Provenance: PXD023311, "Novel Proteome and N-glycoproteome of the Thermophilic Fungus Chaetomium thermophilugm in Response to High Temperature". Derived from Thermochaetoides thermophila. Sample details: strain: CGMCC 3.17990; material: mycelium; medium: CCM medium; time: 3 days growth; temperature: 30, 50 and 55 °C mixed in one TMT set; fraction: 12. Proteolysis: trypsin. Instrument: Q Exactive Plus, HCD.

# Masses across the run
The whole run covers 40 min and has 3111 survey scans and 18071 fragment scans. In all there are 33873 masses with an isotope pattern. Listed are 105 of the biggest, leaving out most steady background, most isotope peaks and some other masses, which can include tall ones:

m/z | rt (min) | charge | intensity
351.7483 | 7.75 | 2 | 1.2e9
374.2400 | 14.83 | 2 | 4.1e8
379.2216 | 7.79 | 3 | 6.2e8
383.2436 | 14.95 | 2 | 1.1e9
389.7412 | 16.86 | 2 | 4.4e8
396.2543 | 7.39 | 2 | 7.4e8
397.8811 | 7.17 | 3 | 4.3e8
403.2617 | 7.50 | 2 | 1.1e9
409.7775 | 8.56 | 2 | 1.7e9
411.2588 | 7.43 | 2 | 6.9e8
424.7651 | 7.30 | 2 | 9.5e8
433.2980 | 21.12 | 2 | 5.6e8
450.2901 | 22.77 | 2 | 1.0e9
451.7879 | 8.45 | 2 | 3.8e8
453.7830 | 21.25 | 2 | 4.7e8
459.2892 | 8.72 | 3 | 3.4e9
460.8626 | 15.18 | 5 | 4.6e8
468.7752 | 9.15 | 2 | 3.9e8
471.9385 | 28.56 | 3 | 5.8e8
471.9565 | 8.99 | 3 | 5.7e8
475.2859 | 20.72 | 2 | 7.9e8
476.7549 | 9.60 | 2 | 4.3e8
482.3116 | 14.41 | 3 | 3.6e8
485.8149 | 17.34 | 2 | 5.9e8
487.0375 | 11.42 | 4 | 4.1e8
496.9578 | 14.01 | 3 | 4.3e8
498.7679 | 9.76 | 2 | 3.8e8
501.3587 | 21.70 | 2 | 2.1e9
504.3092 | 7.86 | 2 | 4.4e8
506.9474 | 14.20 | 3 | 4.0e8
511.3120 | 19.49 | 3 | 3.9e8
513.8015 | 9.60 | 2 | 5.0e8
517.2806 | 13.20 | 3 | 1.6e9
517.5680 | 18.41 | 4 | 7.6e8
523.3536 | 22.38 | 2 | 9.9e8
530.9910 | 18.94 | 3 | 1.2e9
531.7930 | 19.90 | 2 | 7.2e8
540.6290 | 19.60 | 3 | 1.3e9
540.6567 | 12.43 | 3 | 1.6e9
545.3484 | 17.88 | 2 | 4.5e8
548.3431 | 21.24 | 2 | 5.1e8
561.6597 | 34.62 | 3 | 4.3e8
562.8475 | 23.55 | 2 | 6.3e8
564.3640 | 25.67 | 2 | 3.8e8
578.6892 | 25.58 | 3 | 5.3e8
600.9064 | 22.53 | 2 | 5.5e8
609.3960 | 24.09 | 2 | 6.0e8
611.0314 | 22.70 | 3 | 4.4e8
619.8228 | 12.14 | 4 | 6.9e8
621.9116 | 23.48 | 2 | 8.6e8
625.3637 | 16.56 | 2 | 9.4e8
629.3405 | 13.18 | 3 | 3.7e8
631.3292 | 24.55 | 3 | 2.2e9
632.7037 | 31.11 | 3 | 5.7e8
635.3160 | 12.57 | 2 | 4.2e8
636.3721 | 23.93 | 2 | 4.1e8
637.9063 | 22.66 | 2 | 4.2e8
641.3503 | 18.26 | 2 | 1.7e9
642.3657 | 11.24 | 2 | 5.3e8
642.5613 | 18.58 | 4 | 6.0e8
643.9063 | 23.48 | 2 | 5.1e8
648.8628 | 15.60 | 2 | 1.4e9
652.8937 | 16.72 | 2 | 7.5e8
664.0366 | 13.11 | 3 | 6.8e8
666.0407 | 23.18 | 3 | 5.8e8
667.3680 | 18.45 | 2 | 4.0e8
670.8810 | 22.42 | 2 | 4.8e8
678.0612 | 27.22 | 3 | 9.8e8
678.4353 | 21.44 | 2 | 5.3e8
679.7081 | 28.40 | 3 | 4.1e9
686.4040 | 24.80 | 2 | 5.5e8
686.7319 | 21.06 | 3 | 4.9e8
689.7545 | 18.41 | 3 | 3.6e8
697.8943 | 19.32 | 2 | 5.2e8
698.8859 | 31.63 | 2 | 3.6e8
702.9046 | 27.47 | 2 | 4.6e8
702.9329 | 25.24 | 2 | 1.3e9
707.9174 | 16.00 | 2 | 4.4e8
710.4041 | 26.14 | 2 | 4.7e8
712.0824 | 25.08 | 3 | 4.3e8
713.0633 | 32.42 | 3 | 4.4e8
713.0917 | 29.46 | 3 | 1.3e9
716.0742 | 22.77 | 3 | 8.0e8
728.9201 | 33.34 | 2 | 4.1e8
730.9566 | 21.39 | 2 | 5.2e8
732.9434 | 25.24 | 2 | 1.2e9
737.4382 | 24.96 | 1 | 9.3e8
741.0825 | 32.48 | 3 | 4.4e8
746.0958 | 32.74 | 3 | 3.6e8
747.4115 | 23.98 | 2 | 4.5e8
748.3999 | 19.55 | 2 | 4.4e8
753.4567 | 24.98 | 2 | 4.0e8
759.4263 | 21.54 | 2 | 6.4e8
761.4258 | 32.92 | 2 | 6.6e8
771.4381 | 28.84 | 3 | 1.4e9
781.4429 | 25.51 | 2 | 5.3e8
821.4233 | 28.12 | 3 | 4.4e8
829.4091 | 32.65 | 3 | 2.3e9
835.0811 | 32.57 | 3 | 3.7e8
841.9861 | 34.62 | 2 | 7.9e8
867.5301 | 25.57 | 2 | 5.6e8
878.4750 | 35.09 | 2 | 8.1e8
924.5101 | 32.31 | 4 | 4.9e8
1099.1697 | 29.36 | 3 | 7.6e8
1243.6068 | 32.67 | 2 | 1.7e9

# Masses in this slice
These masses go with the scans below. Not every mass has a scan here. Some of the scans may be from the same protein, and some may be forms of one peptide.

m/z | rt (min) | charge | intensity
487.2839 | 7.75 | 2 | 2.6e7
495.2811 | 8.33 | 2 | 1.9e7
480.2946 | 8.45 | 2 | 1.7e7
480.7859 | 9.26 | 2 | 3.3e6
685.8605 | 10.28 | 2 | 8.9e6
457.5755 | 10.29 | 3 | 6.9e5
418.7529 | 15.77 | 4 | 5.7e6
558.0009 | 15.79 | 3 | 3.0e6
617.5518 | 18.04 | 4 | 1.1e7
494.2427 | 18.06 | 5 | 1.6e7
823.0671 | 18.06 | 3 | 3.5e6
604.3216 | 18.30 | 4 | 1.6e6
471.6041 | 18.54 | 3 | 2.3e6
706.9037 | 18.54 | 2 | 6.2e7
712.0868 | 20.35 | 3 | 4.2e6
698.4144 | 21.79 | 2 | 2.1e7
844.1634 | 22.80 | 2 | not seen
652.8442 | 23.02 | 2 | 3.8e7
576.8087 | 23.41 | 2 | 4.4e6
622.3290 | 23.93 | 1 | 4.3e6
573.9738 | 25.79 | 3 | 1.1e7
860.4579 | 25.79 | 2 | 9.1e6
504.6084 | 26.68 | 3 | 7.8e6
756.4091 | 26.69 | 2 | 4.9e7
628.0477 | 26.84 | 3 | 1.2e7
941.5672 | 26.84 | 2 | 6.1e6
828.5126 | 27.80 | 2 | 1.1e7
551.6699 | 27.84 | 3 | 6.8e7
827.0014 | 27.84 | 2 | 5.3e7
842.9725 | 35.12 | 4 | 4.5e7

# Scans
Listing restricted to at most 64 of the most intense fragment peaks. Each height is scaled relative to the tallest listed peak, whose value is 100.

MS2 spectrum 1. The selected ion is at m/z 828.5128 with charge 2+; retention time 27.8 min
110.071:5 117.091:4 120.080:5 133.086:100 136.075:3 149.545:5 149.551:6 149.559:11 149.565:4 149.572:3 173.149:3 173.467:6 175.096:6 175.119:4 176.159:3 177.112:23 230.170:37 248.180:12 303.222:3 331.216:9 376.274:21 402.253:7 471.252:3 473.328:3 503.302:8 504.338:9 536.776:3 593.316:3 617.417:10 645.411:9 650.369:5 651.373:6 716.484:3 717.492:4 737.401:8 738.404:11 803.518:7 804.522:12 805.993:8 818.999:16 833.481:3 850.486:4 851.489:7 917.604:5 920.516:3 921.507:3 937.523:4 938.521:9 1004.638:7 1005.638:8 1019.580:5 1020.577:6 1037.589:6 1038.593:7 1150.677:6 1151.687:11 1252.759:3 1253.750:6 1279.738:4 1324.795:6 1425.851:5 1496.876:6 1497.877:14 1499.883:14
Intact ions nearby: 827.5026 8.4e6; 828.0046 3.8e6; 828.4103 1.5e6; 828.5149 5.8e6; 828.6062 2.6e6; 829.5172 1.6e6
Fragment ions:
- 376.274: y1
- 504.338: y2
- 617.417: y3
- 716.484: y4
- 803.518: y5
- 331.216: b1
- 402.253: b2
- 503.302: b3
- 650.369: b4
- 737.401: b5
- 850.486: b6
- 937.523: b7
- 303.222: a1
- 120.080: imm F
- 230.170: tag ion
- 651.373: b4+i
- 717.492: y4+i
- 738.404: b5+i
- 804.522: y5+i
- 851.489: b6+i
- 938.521: b7+i
Plausible peptides:
1. (+229.16)-TATFSISVLQK(+229.16) isolated at M+3	90%

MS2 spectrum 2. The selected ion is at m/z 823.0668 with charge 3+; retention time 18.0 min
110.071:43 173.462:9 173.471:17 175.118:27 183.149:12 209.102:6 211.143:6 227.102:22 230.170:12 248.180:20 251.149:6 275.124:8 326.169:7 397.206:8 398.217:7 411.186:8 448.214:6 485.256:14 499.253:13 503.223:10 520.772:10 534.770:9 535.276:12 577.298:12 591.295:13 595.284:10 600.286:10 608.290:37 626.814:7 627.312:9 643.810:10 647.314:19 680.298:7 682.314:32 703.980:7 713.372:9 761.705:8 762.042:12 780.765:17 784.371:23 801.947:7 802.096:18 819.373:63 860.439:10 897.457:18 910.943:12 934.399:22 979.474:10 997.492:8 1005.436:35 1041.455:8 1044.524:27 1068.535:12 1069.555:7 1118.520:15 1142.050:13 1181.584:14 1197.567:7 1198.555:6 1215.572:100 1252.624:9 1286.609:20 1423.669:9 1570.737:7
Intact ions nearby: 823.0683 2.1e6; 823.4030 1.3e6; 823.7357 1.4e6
Fragment ions:
- 175.118: y1
- 448.214: y4
- 595.284: y5
- 682.314: y6
- 819.373: y7
- 934.399: y8
- 1005.436: y9
- 503.223: y9(2+)
- 1118.520: y10
- 1215.572: y11
- 608.290: y11(2+)
- 1286.609: y12
- 643.810: y12(2+)
- 1423.669: y13
- 1570.737: y14
- 910.943: y16(2+)
- 979.474: y17(2+)
- 1142.050: y20(2+)
- 761.705: y20(3+)
- 411.186: b4
- 647.314: b6
- 784.371: b7
- 897.457: b8
- 1044.524: b9
- 1181.584: b10
- 591.295: b10(2+)
- 1252.624: b11
- 626.814: b11(2+)
- 1197.567: y11-18
- 1198.555: y11-17
- 183.149: PI-28 internal
- 209.102: HA internal
- 211.143: PI internal
- 227.102: PE internal
- 251.149: HL internal
- 275.124: HH internal
- 326.169: PEV internal
- 397.206: APEV internal
- 398.217: HLF internal
- 535.276: HHLF internal
- 600.286: PEVHH internal
- 713.372: PEVHHL internal
- 110.071: imm H
- 627.312: b11(2+)+i
- 762.042: y20(3+)+i
Plausible peptides:
1. (+42.01)-AAPEVHHLFHAPIADHSFSADR	99%

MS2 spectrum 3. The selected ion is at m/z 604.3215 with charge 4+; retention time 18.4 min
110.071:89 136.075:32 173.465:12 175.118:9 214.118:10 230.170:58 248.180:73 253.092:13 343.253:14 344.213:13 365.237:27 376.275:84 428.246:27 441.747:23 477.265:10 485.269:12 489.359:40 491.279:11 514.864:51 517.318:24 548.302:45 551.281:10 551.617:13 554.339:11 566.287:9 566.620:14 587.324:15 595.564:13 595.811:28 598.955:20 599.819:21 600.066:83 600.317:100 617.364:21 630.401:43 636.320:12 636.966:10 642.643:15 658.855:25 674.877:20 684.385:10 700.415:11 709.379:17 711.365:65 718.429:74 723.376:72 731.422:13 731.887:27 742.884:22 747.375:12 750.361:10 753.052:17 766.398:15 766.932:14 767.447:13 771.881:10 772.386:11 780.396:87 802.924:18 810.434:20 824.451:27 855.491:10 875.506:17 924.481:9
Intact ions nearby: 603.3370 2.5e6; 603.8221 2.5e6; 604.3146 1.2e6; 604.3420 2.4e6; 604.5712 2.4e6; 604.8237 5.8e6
Fragment ions: no ion series assigned
Plausible peptides: unknown

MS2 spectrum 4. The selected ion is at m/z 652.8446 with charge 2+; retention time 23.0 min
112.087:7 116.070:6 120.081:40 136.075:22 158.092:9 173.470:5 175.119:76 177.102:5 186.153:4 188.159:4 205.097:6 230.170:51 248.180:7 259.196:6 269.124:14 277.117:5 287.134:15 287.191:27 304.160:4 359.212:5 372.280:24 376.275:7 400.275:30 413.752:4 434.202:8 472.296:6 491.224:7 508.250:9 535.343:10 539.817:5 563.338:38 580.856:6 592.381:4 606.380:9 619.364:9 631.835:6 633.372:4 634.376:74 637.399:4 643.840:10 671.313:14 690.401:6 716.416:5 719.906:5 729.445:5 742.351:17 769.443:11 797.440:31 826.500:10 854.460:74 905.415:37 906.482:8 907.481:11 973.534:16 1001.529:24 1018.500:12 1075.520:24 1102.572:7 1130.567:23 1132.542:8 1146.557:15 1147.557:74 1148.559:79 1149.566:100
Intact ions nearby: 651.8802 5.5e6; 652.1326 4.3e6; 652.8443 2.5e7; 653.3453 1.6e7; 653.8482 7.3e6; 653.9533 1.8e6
Fragment ions:
- 175.119: y1
- 304.160: y2
- 508.250: y4
- 671.313: y5
- 742.351: y6
- 905.415: y7
- 1018.500: y8
- 287.191: b1
- 400.275: b2
- 563.338: b3
- 634.376: b4
- 797.440: b5
- 854.460: b6
- 1001.529: b7
- 1130.567: b8
- 158.092: y1-17
- 287.134: y2-17
- 434.202: y3-17
- 491.224: y4-17
- 259.196: a1
- 372.280: a2
- 535.343: a3
- 606.380: a4
- 769.443: a5
- 973.534: a7
- 1102.572: a8
- 643.840: p-18(2+)
- 177.102: GF-28 internal
- 205.097: GF internal
- 277.117: FE internal
- 112.087: imm R-17
- 120.081: imm F
- 136.075: imm Y
- 230.170: tag ion
Plausible peptides:
1. (+229.16)-GIYAYGFER	99%

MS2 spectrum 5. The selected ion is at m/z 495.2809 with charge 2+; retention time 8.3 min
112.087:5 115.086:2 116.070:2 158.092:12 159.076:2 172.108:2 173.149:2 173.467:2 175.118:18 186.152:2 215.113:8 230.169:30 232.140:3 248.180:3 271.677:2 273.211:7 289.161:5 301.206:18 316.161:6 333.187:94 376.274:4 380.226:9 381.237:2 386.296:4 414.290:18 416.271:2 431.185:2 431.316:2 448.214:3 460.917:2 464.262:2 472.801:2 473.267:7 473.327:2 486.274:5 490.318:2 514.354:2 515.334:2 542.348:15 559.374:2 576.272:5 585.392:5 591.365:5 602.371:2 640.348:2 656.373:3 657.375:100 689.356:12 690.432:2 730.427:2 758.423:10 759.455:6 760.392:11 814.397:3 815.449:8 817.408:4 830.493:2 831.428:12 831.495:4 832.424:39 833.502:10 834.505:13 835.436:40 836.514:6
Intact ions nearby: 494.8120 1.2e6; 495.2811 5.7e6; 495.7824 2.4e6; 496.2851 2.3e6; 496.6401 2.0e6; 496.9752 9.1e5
Fragment ions:
- 175.118: y1
- 232.140: y2
- 333.187: y3
- 448.214: y4
- 576.272: y5
- 689.356: y6
- 301.206: b1
- 414.290: b2
- 542.348: b3
- 657.375: b4
- 758.423: b5
- 815.449: b6
- 158.092: y1-17
- 215.113: y2-17
- 316.161: y3-17
- 431.185: y4-17
- 640.348: b4-17
- 273.211: a1
- 386.296: a2
- 514.354: a3
- 730.427: a5
- 486.274: p-18(2+)
- 159.076: TG internal
- 112.087: imm R-17
- 230.169: tag ion
Plausible peptides:
1. (+229.16)-AIQDTGR	99%

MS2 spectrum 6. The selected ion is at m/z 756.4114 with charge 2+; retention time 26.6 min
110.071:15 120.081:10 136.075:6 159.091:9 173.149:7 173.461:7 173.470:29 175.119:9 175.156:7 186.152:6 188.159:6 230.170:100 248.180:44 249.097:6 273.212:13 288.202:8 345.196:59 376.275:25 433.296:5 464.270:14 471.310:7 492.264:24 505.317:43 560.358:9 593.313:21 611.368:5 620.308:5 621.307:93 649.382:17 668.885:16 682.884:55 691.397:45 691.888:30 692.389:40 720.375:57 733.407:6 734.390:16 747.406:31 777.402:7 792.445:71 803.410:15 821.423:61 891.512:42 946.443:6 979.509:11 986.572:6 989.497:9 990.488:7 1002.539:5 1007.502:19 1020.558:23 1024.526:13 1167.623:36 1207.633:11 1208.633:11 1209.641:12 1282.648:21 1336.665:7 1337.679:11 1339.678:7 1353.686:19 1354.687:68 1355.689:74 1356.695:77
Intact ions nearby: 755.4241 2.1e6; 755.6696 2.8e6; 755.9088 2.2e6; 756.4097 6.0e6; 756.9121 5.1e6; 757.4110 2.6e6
Fragment ions:
- 505.317: y2
- 691.397: y3
- 792.445: y4
- 891.512: y5
- 1020.558: y6
- 1167.623: y7
- 345.196: b1
- 492.264: b2
- 621.307: b3
- 720.375: b4
- 821.423: b5
- 1007.502: b6
- 682.884: b7(2+)
- 1002.539: y6-18
- 803.410: b5-18
- 989.497: b6-18
- 464.270: a2
- 593.313: a3
- 979.509: a6
- 747.406: p-18(2+)
- 120.081: imm F
- 159.091: imm W
- 230.170: tag ion
Plausible peptides:
1. (+229.16)-DFEVTWK(+229.16)E	99%

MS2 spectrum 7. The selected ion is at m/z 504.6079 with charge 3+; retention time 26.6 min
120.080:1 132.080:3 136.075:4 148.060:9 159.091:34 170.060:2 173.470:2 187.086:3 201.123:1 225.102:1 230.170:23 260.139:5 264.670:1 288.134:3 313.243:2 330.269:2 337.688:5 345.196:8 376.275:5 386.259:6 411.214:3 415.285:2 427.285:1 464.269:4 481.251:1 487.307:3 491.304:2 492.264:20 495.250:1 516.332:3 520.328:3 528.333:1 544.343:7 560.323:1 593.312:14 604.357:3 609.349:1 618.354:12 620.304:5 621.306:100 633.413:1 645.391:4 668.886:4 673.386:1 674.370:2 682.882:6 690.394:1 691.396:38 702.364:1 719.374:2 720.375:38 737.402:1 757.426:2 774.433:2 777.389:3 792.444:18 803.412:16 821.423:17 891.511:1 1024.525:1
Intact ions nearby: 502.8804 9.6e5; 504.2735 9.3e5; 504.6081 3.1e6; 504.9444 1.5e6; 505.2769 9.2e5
Same neutral mass as scan 6, at another charge and at about the same time. The peaks in common include that scan's b2, b3, b4, b5, b7(2+), y3, y4 and y5.
Fragment ions:
- 148.060: y1
- 691.396: y3
- 792.444: y4
- 891.511: y5
- 345.196: b1
- 492.264: b2
- 621.306: b3
- 720.375: b4
- 821.423: b5
- 682.882: b7(2+)
- 487.307: y2-18
- 673.386: y3-18
- 674.370: y3-17
- 337.688: y3-17(2+)
- 774.433: y4-18
- 702.364: b4-18
- 803.412: b5-18
- 464.269: a2
- 593.312: a3
- 201.123: VT internal
- 260.139: TW-28 internal
- 288.134: TW internal
- 544.343: WK(+229.16) internal
- 645.391: TWK(+229.16) internal
- 120.080: imm F
- 159.091: imm W
- 230.170: tag ion
Plausible peptides:
1. (+229.16)-DFEVTWK(+229.16)E	99%

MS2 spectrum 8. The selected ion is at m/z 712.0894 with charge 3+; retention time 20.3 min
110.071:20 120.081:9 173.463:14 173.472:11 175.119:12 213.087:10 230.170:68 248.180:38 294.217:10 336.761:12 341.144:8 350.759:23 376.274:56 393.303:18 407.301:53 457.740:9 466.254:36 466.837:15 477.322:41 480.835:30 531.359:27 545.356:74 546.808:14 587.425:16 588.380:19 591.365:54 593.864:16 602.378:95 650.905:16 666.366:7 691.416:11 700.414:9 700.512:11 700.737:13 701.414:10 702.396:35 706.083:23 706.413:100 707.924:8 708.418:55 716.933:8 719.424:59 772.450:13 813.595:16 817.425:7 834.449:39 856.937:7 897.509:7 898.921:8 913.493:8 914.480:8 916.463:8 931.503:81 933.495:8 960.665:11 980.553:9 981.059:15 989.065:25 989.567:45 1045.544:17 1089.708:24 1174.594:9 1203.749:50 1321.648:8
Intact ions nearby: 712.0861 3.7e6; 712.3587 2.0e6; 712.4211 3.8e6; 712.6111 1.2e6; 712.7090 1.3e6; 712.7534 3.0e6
Fragment ions:
- 376.274: y1
- 477.322: y2
- 591.365: y3
- 719.424: y4
- 834.449: y5
- 931.503: y6
- 466.254: y6(2+)
- 1045.544: y7
- 1174.594: y8
- 1321.648: y9
- 587.425: b1
- 294.217: b1(2+)
- 700.512: b2
- 350.759: b2(2+)
- 813.595: b3
- 407.301: b3(2+)
- 960.665: b4
- 480.835: b4(2+)
- 1089.708: b5
- 545.356: b5(2+)
- 1203.749: b6
- 602.378: b6(2+)
- 650.905: b7(2+)
- 708.418: b8(2+)
- 772.450: b9(2+)
- 701.414: y4-18
- 702.396: y4-17
- 817.425: y5-17
- 913.493: y6-18
- 914.480: y6-17
- 457.740: y6-17(2+)
- 593.864: b6-17(2+)
- 706.083: p-18(3+)
- 706.413: p-17(3+)
- 213.087: PD internal
- 341.144: ENP internal
- 120.081: imm F
- 230.170: tag ion
Plausible peptides:
1. (+229.16)-K(+229.16)ILFENPDQNTK(+229.16)	99%

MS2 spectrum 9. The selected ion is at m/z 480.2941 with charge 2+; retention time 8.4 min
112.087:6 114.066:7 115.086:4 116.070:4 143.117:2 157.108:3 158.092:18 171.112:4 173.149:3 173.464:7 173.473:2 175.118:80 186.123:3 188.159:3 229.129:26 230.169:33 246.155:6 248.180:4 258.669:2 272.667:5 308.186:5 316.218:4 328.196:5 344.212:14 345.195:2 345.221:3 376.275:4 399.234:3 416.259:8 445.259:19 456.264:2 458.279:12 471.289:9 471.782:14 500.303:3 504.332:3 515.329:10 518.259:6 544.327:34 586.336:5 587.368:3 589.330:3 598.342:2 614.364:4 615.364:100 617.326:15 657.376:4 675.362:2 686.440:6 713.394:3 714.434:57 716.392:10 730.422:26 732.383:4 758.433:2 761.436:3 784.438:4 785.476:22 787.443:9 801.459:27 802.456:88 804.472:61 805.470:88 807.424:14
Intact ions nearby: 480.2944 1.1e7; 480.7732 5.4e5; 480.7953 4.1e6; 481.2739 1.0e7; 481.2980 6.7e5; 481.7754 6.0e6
Fragment ions:
- 175.118: y1
- 246.155: y2
- 345.221: y3
- 416.259: y4
- 515.329: y5
- 344.212: b1
- 445.259: b2
- 544.327: b3
- 615.364: b4
- 714.434: b5
- 785.476: b6
- 157.108: y1-18
- 158.092: y1-17
- 229.129: y2-17
- 328.196: y3-17
- 399.234: y4-17
- 598.342: b4-17
- 316.218: a1
- 587.368: a4
- 686.440: a5
- 471.289: p-18(2+)
- 471.782: p-17(2+)
- 143.117: VA-28 internal
- 171.112: VA internal
- 112.087: imm R-17
- 230.169: tag ion
Plausible peptides:
1. (+229.16)-NTVAVAR	99%

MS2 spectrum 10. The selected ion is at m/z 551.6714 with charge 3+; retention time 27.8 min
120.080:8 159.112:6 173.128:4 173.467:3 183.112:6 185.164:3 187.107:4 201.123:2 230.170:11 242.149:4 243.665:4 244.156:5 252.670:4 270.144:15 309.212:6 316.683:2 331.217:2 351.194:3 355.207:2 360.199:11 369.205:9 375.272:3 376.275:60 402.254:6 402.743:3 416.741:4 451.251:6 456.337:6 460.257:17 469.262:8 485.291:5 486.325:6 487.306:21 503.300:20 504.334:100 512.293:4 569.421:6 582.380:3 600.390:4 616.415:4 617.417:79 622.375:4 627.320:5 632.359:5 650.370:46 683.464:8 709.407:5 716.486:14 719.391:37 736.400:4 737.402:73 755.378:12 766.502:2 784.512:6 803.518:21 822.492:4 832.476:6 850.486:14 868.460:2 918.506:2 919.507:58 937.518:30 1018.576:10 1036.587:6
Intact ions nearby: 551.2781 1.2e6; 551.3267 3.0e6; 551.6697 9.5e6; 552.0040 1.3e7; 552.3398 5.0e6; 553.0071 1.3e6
Fragment ions:
- 376.275: y1
- 504.334: y2
- 252.670: y2(2+)
- 617.417: y3
- 309.212: y3(2+)
- 716.486: y4
- 803.518: y5
- 331.217: b1
- 402.254: b2
- 503.300: b3
- 650.370: b4
- 737.402: b5
- 850.486: b6
- 937.518: b7
- 1036.587: b8
- 486.325: y2-18
- 487.306: y2-17
- 244.156: y2-17(2+)
- 600.390: y3-17
- 485.291: b3-18
- 632.359: b4-18
- 719.391: b5-18
- 832.476: b6-18
- 919.507: b7-18
- 1018.576: b8-18
- 622.375: a4
- 709.407: a5
- 822.492: a6
- 159.112: SV-28 internal
- 173.128: SI-28 internal
- 183.112: SI-18 internal
- 187.107: SV internal
- 201.123: SI internal
- 242.149: LQ internal
- 120.080: imm F
- 230.170: tag ion
Plausible peptides:
1. (+229.16)-TATFSISVLQK(+229.16)	99%

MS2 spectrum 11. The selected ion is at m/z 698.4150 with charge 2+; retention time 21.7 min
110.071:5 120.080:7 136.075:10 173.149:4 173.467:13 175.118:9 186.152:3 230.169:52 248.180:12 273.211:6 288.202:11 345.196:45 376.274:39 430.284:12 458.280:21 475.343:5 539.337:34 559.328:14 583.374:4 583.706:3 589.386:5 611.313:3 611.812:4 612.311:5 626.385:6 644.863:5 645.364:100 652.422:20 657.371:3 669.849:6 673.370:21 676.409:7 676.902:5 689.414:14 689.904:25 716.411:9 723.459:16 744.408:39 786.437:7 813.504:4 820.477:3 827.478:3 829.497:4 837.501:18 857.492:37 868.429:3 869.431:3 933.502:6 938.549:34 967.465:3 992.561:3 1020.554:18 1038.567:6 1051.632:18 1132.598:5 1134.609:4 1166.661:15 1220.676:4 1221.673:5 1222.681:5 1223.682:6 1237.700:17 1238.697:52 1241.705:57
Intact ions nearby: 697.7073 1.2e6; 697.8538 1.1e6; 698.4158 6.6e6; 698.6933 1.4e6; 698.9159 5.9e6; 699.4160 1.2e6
Fragment ions:
- 376.274: y1
- 539.337: y2
- 652.422: y3
- 723.459: y4
- 837.501: y5
- 938.549: y6
- 1051.632: y7
- 345.196: b1
- 458.280: b2
- 559.328: b3
- 673.370: b4
- 744.408: b5
- 857.492: b6
- 1020.554: b7
- 820.477: y5-17
- 430.284: a2
- 716.411: a5
- 829.497: a6
- 992.561: a7
- 689.414: p-18(2+)
- 689.904: p-17(2+)
- 136.075: imm Y
- 230.169: tag ion
Plausible peptides:
1. (+229.16)-DITNALYK(+229.16)	99%

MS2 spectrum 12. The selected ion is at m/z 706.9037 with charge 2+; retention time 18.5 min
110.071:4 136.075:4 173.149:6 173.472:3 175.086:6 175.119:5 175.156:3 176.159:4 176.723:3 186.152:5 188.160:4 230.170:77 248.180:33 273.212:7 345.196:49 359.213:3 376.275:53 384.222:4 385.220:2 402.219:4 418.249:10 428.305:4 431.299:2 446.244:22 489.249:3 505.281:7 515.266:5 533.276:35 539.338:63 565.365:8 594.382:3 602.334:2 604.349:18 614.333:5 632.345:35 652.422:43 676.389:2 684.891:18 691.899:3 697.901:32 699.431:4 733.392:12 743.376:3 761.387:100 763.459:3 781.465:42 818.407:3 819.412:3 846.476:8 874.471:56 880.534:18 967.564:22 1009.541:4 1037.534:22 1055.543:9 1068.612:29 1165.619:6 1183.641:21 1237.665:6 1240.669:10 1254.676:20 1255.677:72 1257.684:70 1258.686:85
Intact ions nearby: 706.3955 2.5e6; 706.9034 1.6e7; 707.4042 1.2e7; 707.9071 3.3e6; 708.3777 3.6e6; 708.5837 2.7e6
Fragment ions:
- 376.275: y1
- 539.338: y2
- 652.422: y3
- 781.465: y4
- 880.534: y5
- 967.564: y6
- 1068.612: y7
- 345.196: b1
- 446.244: b2
- 533.276: b3
- 632.345: b4
- 761.387: b5
- 874.471: b6
- 1037.534: b7
- 763.459: y4-18
- 515.266: b3-18
- 614.333: b4-18
- 743.376: b5-18
- 418.249: a2
- 505.281: a3
- 604.349: a4
- 733.392: a5
- 846.476: a6
- 1009.541: a7
- 697.901: p-18(2+)
- 136.075: imm Y
- 230.170: tag ion
Plausible peptides:
1. (+229.16)-DTSVEIYK(+229.16)	99%

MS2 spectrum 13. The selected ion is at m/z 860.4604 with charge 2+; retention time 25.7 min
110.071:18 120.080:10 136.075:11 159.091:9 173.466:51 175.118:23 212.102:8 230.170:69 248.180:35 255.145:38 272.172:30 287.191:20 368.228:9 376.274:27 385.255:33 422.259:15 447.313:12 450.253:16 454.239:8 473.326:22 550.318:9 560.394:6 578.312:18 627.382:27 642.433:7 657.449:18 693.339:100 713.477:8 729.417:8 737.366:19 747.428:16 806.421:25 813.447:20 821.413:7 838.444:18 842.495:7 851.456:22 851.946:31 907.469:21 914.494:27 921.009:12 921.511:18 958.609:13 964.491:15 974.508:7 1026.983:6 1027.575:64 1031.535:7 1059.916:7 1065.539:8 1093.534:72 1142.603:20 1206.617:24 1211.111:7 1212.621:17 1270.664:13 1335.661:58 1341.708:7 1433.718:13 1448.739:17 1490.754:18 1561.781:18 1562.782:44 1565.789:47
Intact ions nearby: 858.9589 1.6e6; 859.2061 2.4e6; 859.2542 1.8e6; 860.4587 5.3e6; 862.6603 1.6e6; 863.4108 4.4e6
Fragment ions:
- 175.118: y1
- 272.172: y2
- 385.255: y3
- 627.382: y5
- 813.447: y7
- 914.494: y8
- 1027.575: y9
- 1142.603: y10
- 1270.664: y11
- 1433.718: y12
- 287.191: b1
- 450.253: b2
- 578.312: b3
- 693.339: b4
- 806.421: b5
- 907.469: b6
- 964.491: b7
- 1093.534: b8
- 1206.617: b9
- 1335.661: b10
- 1448.739: b11
- 255.145: y2-17
- 368.228: y3-17
- 422.259: a2
- 550.318: a3
- 1065.539: a8
- 851.456: p-18(2+)
- 851.946: p-17(2+)
- 136.075: imm Y
- 230.170: tag ion
Plausible peptides:
1. (+229.16)-GYQDITGEIELPR	99%

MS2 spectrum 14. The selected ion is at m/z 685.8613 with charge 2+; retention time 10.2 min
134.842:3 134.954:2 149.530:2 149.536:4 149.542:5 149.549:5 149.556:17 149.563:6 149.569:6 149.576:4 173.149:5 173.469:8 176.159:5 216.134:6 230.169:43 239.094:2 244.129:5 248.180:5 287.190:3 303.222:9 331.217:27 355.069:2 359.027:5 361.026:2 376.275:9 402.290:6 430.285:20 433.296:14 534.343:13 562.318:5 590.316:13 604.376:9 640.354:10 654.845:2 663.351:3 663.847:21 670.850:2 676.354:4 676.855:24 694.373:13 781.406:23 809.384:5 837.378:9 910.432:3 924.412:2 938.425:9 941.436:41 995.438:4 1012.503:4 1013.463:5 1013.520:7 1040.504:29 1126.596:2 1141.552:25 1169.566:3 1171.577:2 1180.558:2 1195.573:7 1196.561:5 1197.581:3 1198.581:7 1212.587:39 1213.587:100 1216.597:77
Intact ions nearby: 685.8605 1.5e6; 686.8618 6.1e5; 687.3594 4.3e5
Fragment ions:
- 376.275: y1
- 433.296: y2
- 534.343: y3
- 694.373: y4
- 781.406: y5
- 941.436: y6
- 1040.504: y7
- 331.217: b1
- 430.285: b2
- 590.316: b3
- 837.378: b5
- 938.425: b6
- 995.438: b7
- 924.412: y6-17
- 303.222: a1
- 402.290: a2
- 562.318: a3
- 809.384: a5
- 910.432: a6
- 676.855: p-18(2+)
- 230.169: tag ion
Plausible peptides:
1. (+229.16)-TVC(+57.02)SC(+57.02)TGK(+229.16)	99%

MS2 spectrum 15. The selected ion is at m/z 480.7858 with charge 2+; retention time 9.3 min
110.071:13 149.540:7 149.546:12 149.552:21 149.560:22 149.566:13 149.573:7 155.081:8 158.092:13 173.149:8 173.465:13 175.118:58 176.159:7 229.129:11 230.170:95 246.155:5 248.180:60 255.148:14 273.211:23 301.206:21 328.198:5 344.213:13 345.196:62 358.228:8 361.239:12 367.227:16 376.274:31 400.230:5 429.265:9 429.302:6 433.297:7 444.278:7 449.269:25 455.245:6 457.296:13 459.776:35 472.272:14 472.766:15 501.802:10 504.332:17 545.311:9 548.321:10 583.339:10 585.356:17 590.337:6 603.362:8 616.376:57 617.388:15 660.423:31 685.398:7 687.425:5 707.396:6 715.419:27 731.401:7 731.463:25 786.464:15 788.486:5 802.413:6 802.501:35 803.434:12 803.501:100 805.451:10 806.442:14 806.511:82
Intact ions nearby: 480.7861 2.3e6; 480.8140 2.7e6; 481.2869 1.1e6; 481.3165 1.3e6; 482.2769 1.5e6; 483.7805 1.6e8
Compared with scan 9, the neutral mass is about 0.98 Da heavier. Recurring here: that scan's y1 and y2. Moved by the same mass: scan 9's b1 to 345.196, b3 to 545.311, b5 to 715.419.
Fragment ions:
- 175.118: y1
- 246.155: y2
- 616.376: y6
- 345.196: b1
- 545.311: b3
- 715.419: b5
- 158.092: y1-17
- 229.129: y2-17
- 328.198: y3-17
- 687.425: a5
- 472.272: p-17(2+)
- 230.170: tag ion
Plausible peptides:
1. (+229.16)-N(+0.98)TVAVAR	60%
2. (+229.16)-DVALSAR	35%
The fragments do not clearly separate these candidates.

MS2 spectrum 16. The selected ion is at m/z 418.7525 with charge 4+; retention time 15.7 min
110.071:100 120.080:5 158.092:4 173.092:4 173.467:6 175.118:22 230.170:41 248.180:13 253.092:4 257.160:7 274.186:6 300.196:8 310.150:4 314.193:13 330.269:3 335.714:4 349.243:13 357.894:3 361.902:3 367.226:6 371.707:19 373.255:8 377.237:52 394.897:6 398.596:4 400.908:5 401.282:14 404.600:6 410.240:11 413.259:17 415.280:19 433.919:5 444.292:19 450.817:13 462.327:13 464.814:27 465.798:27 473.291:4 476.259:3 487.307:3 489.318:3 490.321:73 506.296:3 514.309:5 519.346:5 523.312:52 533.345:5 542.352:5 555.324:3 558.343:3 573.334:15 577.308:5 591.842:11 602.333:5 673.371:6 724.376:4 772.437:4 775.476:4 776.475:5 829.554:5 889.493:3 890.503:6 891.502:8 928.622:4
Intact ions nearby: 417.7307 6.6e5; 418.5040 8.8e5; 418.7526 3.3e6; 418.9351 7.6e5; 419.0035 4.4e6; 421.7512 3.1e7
Fragment ions:
- 175.118: y1
- 274.186: y2
- 373.255: y3
- 444.292: y4
- 573.334: y5
- 465.798: y6(2+)
- 523.312: y7(2+)
- 591.842: y8(2+)
- 394.897: y8(3+)
- 377.237: b1
- 490.321: b2
- 314.193: b3(2+)
- 371.707: b4(2+)
- 367.226: b5(3+)
- 410.240: b6(3+)
- 433.919: b7(3+)
- 158.092: y1-17
- 257.160: y2-17
- 555.324: y5-18
- 514.309: y7-18(2+)
- 349.243: a1
- 462.327: a2
- 253.092: HD internal
- 473.291: DK(+229.16) internal
- 487.307: K(+229.16)E internal
- 558.343: K(+229.16)EA internal
- 602.333: DK(+229.16)E internal
- 673.371: DK(+229.16)EA internal
- 110.071: imm H
- 120.080: imm F
- 230.170: tag ion
Plausible peptides:
1. (+229.16)-FLHDK(+229.16)EAVVR	99%

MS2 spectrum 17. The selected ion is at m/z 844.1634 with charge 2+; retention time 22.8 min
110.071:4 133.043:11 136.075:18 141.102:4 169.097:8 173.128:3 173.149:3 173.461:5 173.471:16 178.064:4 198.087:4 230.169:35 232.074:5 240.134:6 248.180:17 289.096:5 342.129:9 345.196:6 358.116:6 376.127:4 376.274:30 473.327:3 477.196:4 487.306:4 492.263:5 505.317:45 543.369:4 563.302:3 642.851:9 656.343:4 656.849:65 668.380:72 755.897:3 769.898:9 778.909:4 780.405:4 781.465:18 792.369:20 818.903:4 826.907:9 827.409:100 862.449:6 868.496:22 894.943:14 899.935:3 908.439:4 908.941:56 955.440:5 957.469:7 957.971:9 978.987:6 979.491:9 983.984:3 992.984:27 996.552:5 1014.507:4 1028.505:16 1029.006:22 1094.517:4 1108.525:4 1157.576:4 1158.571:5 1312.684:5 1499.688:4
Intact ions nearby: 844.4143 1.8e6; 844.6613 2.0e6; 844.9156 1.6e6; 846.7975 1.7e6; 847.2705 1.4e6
Fragment ions: no ion series assigned
Plausible peptides: no reliable match

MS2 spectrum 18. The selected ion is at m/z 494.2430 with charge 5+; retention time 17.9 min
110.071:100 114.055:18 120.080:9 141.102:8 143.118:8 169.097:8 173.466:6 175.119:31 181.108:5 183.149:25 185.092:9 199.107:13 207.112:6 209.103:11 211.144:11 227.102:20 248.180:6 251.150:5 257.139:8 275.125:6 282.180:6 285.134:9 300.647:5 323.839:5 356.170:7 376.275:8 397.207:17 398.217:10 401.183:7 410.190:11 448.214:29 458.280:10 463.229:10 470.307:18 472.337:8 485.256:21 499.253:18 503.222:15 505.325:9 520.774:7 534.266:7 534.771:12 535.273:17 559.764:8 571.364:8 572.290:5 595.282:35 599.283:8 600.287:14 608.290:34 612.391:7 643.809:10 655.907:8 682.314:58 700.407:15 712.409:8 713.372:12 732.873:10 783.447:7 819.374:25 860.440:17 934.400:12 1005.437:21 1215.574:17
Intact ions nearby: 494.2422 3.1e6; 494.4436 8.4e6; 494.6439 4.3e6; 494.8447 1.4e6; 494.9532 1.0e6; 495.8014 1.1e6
Same neutral mass as scan 2, at another charge and at about the same time. Recurring here: scan 2's y6, y7, y8, y9, y9(2+), y11, y11(2+) and y12(2+).
Fragment ions:
- 175.119: y1
- 448.214: y4
- 595.282: y5
- 682.314: y6
- 819.374: y7
- 410.190: y7(2+)
- 934.400: y8
- 1005.437: y9
- 503.222: y9(2+)
- 559.764: y10(2+)
- 1215.574: y11
- 608.290: y11(2+)
- 643.809: y12(2+)
- 114.055: b1
- 185.092: b2
- 401.183: y7-18(2+)
- 599.283: y11-18(2+)
- 141.102: AP-28 internal
- 169.097: AP internal
- 181.108: HA-28 internal
- 183.149: PI-28 internal
- 199.107: PE-28 internal
- 209.103: HA internal
- 211.144: PI internal
- 227.102: PE internal
- 251.150: HL internal
- 257.139: FH-28 internal
- 275.125: HH internal
- 282.180: API internal
- 285.134: FH internal
- 356.170: FHA internal
- 397.207: APEV internal
- 398.217: HLF internal
- 463.229: PEVH internal
- 534.266: PIADH internal
- 535.273: HHLF internal
- 600.287: PEVHH internal
- 713.372: PEVHHL internal
- 110.071: imm H
- 120.080: imm F
Plausible peptides:
1. (+42.01)-AAPEVHHLFHAPIADHSFSADR	99%

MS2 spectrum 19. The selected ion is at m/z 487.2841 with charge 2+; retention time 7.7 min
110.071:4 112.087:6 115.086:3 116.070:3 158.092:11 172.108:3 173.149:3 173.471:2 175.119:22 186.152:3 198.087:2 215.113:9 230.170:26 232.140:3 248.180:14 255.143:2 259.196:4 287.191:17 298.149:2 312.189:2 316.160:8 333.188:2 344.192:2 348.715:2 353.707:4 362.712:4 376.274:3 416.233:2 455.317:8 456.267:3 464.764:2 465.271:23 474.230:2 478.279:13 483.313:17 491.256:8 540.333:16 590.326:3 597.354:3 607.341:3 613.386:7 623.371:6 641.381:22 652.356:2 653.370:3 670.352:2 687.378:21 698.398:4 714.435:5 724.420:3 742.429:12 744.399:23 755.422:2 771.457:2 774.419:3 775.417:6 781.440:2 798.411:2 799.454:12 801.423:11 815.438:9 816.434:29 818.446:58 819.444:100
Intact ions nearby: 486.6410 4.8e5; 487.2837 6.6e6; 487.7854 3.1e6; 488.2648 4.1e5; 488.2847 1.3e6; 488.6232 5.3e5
Fragment ions:
- 175.119: y1
- 232.140: y2
- 333.188: y3
- 491.256: y5
- 590.326: y6
- 687.378: y7
- 344.192: y7(2+)
- 287.191: b1
- 483.313: b3
- 540.333: b4
- 641.381: b5
- 742.429: b6
- 799.454: b7
- 158.092: y1-17
- 215.113: y2-17
- 316.160: y3-17
- 474.230: y5-17
- 670.352: y7-17
- 623.371: b5-18
- 724.420: b6-18
- 781.440: b7-18
- 259.196: a1
- 455.317: a3
- 613.386: a5
- 714.435: a6
- 771.457: a7
- 478.279: p-18(2+)
- 112.087: imm R-17
- 230.170: tag ion
Plausible peptides:
1. (+229.16)-GPVGTTGR	99%

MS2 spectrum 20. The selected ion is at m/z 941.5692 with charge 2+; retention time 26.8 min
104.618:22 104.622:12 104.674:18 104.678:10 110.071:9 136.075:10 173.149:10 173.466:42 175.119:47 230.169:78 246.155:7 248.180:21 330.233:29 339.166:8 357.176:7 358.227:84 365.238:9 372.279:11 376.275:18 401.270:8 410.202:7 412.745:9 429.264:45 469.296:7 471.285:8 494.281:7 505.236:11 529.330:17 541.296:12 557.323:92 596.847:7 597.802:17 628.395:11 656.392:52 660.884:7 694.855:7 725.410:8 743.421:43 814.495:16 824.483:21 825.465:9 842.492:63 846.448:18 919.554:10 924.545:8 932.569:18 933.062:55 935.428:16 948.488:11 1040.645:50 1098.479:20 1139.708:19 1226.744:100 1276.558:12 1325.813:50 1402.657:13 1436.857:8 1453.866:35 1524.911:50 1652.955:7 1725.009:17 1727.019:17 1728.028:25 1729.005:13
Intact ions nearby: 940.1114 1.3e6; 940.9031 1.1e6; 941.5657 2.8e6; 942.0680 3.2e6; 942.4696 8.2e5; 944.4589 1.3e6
Fragment ions:
- 175.119: y1
- 1040.645: y10
- 1139.708: y11
- 1226.744: y12
- 1325.813: y13
- 1453.866: y14
- 1524.911: y15
- 358.227: b1
- 429.264: b2
- 557.323: b3
- 656.392: b4
- 743.421: b5
- 842.492: b6
- 1436.857: y14-17
- 725.410: b5-18
- 824.483: b6-18
- 825.465: b6-17
- 330.233: a1
- 401.270: a2
- 529.330: a3
- 628.395: a4
- 814.495: a6
- 932.569: p-18(2+)
- 933.062: p-17(2+)
- 357.176: PTAS internal
- 541.296: PTASAL internal
- 230.169: tag ion
Plausible peptides:
1. (+229.16)-QAQVSVVPTASALIIR	99%

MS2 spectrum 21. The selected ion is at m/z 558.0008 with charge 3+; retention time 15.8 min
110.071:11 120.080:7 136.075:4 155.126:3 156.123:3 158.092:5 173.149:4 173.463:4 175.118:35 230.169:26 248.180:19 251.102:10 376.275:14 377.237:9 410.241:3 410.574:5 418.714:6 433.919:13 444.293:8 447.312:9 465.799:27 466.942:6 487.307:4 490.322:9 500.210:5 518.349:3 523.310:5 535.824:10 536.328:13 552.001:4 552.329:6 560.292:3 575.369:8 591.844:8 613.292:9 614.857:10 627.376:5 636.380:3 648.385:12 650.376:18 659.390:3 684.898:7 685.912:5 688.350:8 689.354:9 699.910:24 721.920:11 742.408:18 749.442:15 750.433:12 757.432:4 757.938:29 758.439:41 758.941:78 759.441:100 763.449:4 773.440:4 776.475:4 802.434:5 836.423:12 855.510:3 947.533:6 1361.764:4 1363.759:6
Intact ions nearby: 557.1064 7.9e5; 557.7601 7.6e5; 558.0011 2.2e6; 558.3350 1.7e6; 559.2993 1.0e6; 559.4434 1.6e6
Same neutral mass as scan 16, in a different charge state and at about the same time. Shared peaks include scan 16's b1, b2, y1, y4, y6(2+), y7(2+) and y8(2+).
Fragment ions:
- 175.118: y1
- 444.293: y4
- 465.799: y6(2+)
- 523.310: y7(2+)
- 591.844: y8(2+)
- 648.385: y9(2+)
- 377.237: b1
- 490.322: b2
- 627.376: b3
- 742.408: b4
- 614.857: b6(2+)
- 650.376: b7(2+)
- 699.910: b8(2+)
- 749.442: b9(2+)
- 158.092: y1-17
- 552.001: p-18(3+)
- 552.329: p-17(3+)
- 110.071: imm H
- 120.080: imm F
- 230.169: tag ion
Plausible peptides:
1. (+229.16)-FLHDK(+229.16)EAVVR	99%

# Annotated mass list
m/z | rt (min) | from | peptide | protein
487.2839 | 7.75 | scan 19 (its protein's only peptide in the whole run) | (+229.16)-GPVGTTGR | Putative FAD binding protein (G0RZR1) (rests on one peptide)
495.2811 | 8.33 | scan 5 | (+229.16)-AIQDTGR | Superoxide dismutase 1 copper chaperone (G0SFM6)
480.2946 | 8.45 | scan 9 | (+229.16)-NTVAVAR | Actin-related protein 2/3 complex subunit (G0SBL8)
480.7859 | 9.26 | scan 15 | (+229.16)-N(+0.98)TVAVAR (uncertain) | Actin-related protein 2/3 complex subunit (G0SBL8), if the peptide is right
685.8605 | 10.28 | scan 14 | (+229.16)-TVC(+57.02)SC(+57.02)TGK(+229.16) | Superoxide dismutase 1 copper chaperone (G0SFM6)
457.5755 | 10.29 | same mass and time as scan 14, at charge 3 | (+229.16)-TVC(+57.02)SC(+57.02)TGK(+229.16) | Superoxide dismutase 1 copper chaperone (G0SFM6)
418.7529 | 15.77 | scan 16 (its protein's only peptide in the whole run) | (+229.16)-FLHDK(+229.16)EAVVR | LIA1 (rests on one peptide)
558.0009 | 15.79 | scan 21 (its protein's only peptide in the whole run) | (+229.16)-FLHDK(+229.16)EAVVR | LIA1 (rests on one peptide)
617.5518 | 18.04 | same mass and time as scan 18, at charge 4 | (+42.01)-AAPEVHHLFHAPIADHSFSADR | Actin-related protein 2/3 complex subunit (G0SBL8)
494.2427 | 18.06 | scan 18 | (+42.01)-AAPEVHHLFHAPIADHSFSADR | Actin-related protein 2/3 complex subunit (G0SBL8)
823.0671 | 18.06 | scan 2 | (+42.01)-AAPEVHHLFHAPIADHSFSADR | Actin-related protein 2/3 complex subunit (G0SBL8)
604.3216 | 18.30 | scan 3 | not assigned | -
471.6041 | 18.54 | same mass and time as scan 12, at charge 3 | (+229.16)-DTSVEIYK(+229.16) | Actin-related protein 2/3 complex subunit (G0SBL8)
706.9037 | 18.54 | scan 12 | (+229.16)-DTSVEIYK(+229.16) | Actin-related protein 2/3 complex subunit (G0SBL8)
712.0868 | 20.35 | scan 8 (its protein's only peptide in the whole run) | (+229.16)-K(+229.16)ILFENPDQNTK(+229.16) | 26S proteasome regulatory subunit 4 homolog (G0SH60) (rests on one peptide)
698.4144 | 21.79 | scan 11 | (+229.16)-DITNALYK(+229.16) | Superoxide dismutase 1 copper chaperone (G0SFM6)
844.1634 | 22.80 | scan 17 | not assigned | -
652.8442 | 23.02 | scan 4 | (+229.16)-GIYAYGFER | ATP-dependent RNA helicase eIF4A (G0SGQ7)
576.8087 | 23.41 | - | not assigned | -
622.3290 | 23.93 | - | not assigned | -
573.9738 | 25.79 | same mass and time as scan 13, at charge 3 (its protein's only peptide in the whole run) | (+229.16)-GYQDITGEIELPR | Putative thioredoxin protein (G0SHR8) (rests on one peptide)
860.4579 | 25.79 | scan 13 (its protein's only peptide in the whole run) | (+229.16)-GYQDITGEIELPR | Putative thioredoxin protein (G0SHR8) (rests on one peptide)
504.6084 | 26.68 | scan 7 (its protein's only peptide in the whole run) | (+229.16)-DFEVTWK(+229.16)E | Uncharacterized protein (G0S715) (rests on one peptide)
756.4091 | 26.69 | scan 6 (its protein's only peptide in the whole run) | (+229.16)-DFEVTWK(+229.16)E | Uncharacterized protein (G0S715) (rests on one peptide)
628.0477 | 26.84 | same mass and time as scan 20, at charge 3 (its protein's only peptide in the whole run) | (+229.16)-QAQVSVVPTASALIIR | 60S ribosomal protein L12-like protein (G0SGH8) (rests on one peptide)
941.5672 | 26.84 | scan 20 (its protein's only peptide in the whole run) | (+229.16)-QAQVSVVPTASALIIR | 60S ribosomal protein L12-like protein (G0SGH8) (rests on one peptide)
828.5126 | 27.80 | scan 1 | (+229.16)-TATFSISVLQK(+229.16) isolated at M+3 | ATP-dependent RNA helicase eIF4A (G0SGQ7)
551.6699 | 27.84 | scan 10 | (+229.16)-TATFSISVLQK(+229.16) | ATP-dependent RNA helicase eIF4A (G0SGQ7)
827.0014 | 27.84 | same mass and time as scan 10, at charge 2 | (+229.16)-TATFSISVLQK(+229.16) | ATP-dependent RNA helicase eIF4A (G0SGQ7)
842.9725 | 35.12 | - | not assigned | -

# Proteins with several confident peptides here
- Scans 1, 4 and 10: 2 peptides of ATP-dependent RNA helicase eIF4A (CTHT_0067210, G0SGQ7, Chaetomium thermophilum). These scans cover residues 38-46 and 75-85 of its 397 residues.
- Scans 2, 9, 12 and 18: 3 peptides of Actin-related protein 2/3 complex subunit (CTHT_0054040, G0SBL8, Chaetomium thermophilum). These scans cover residues 2-38 of its 357 residues. Scan 15 may belong here too.
- Scans 5, 11 and 14: 3 peptides of Superoxide dismutase 1 copper chaperone (CTHT_0071390, G0SFM6, Chaetomium thermophilum). These scans cover residues 23-30, 60-66 and 253-260 of its 275 residues.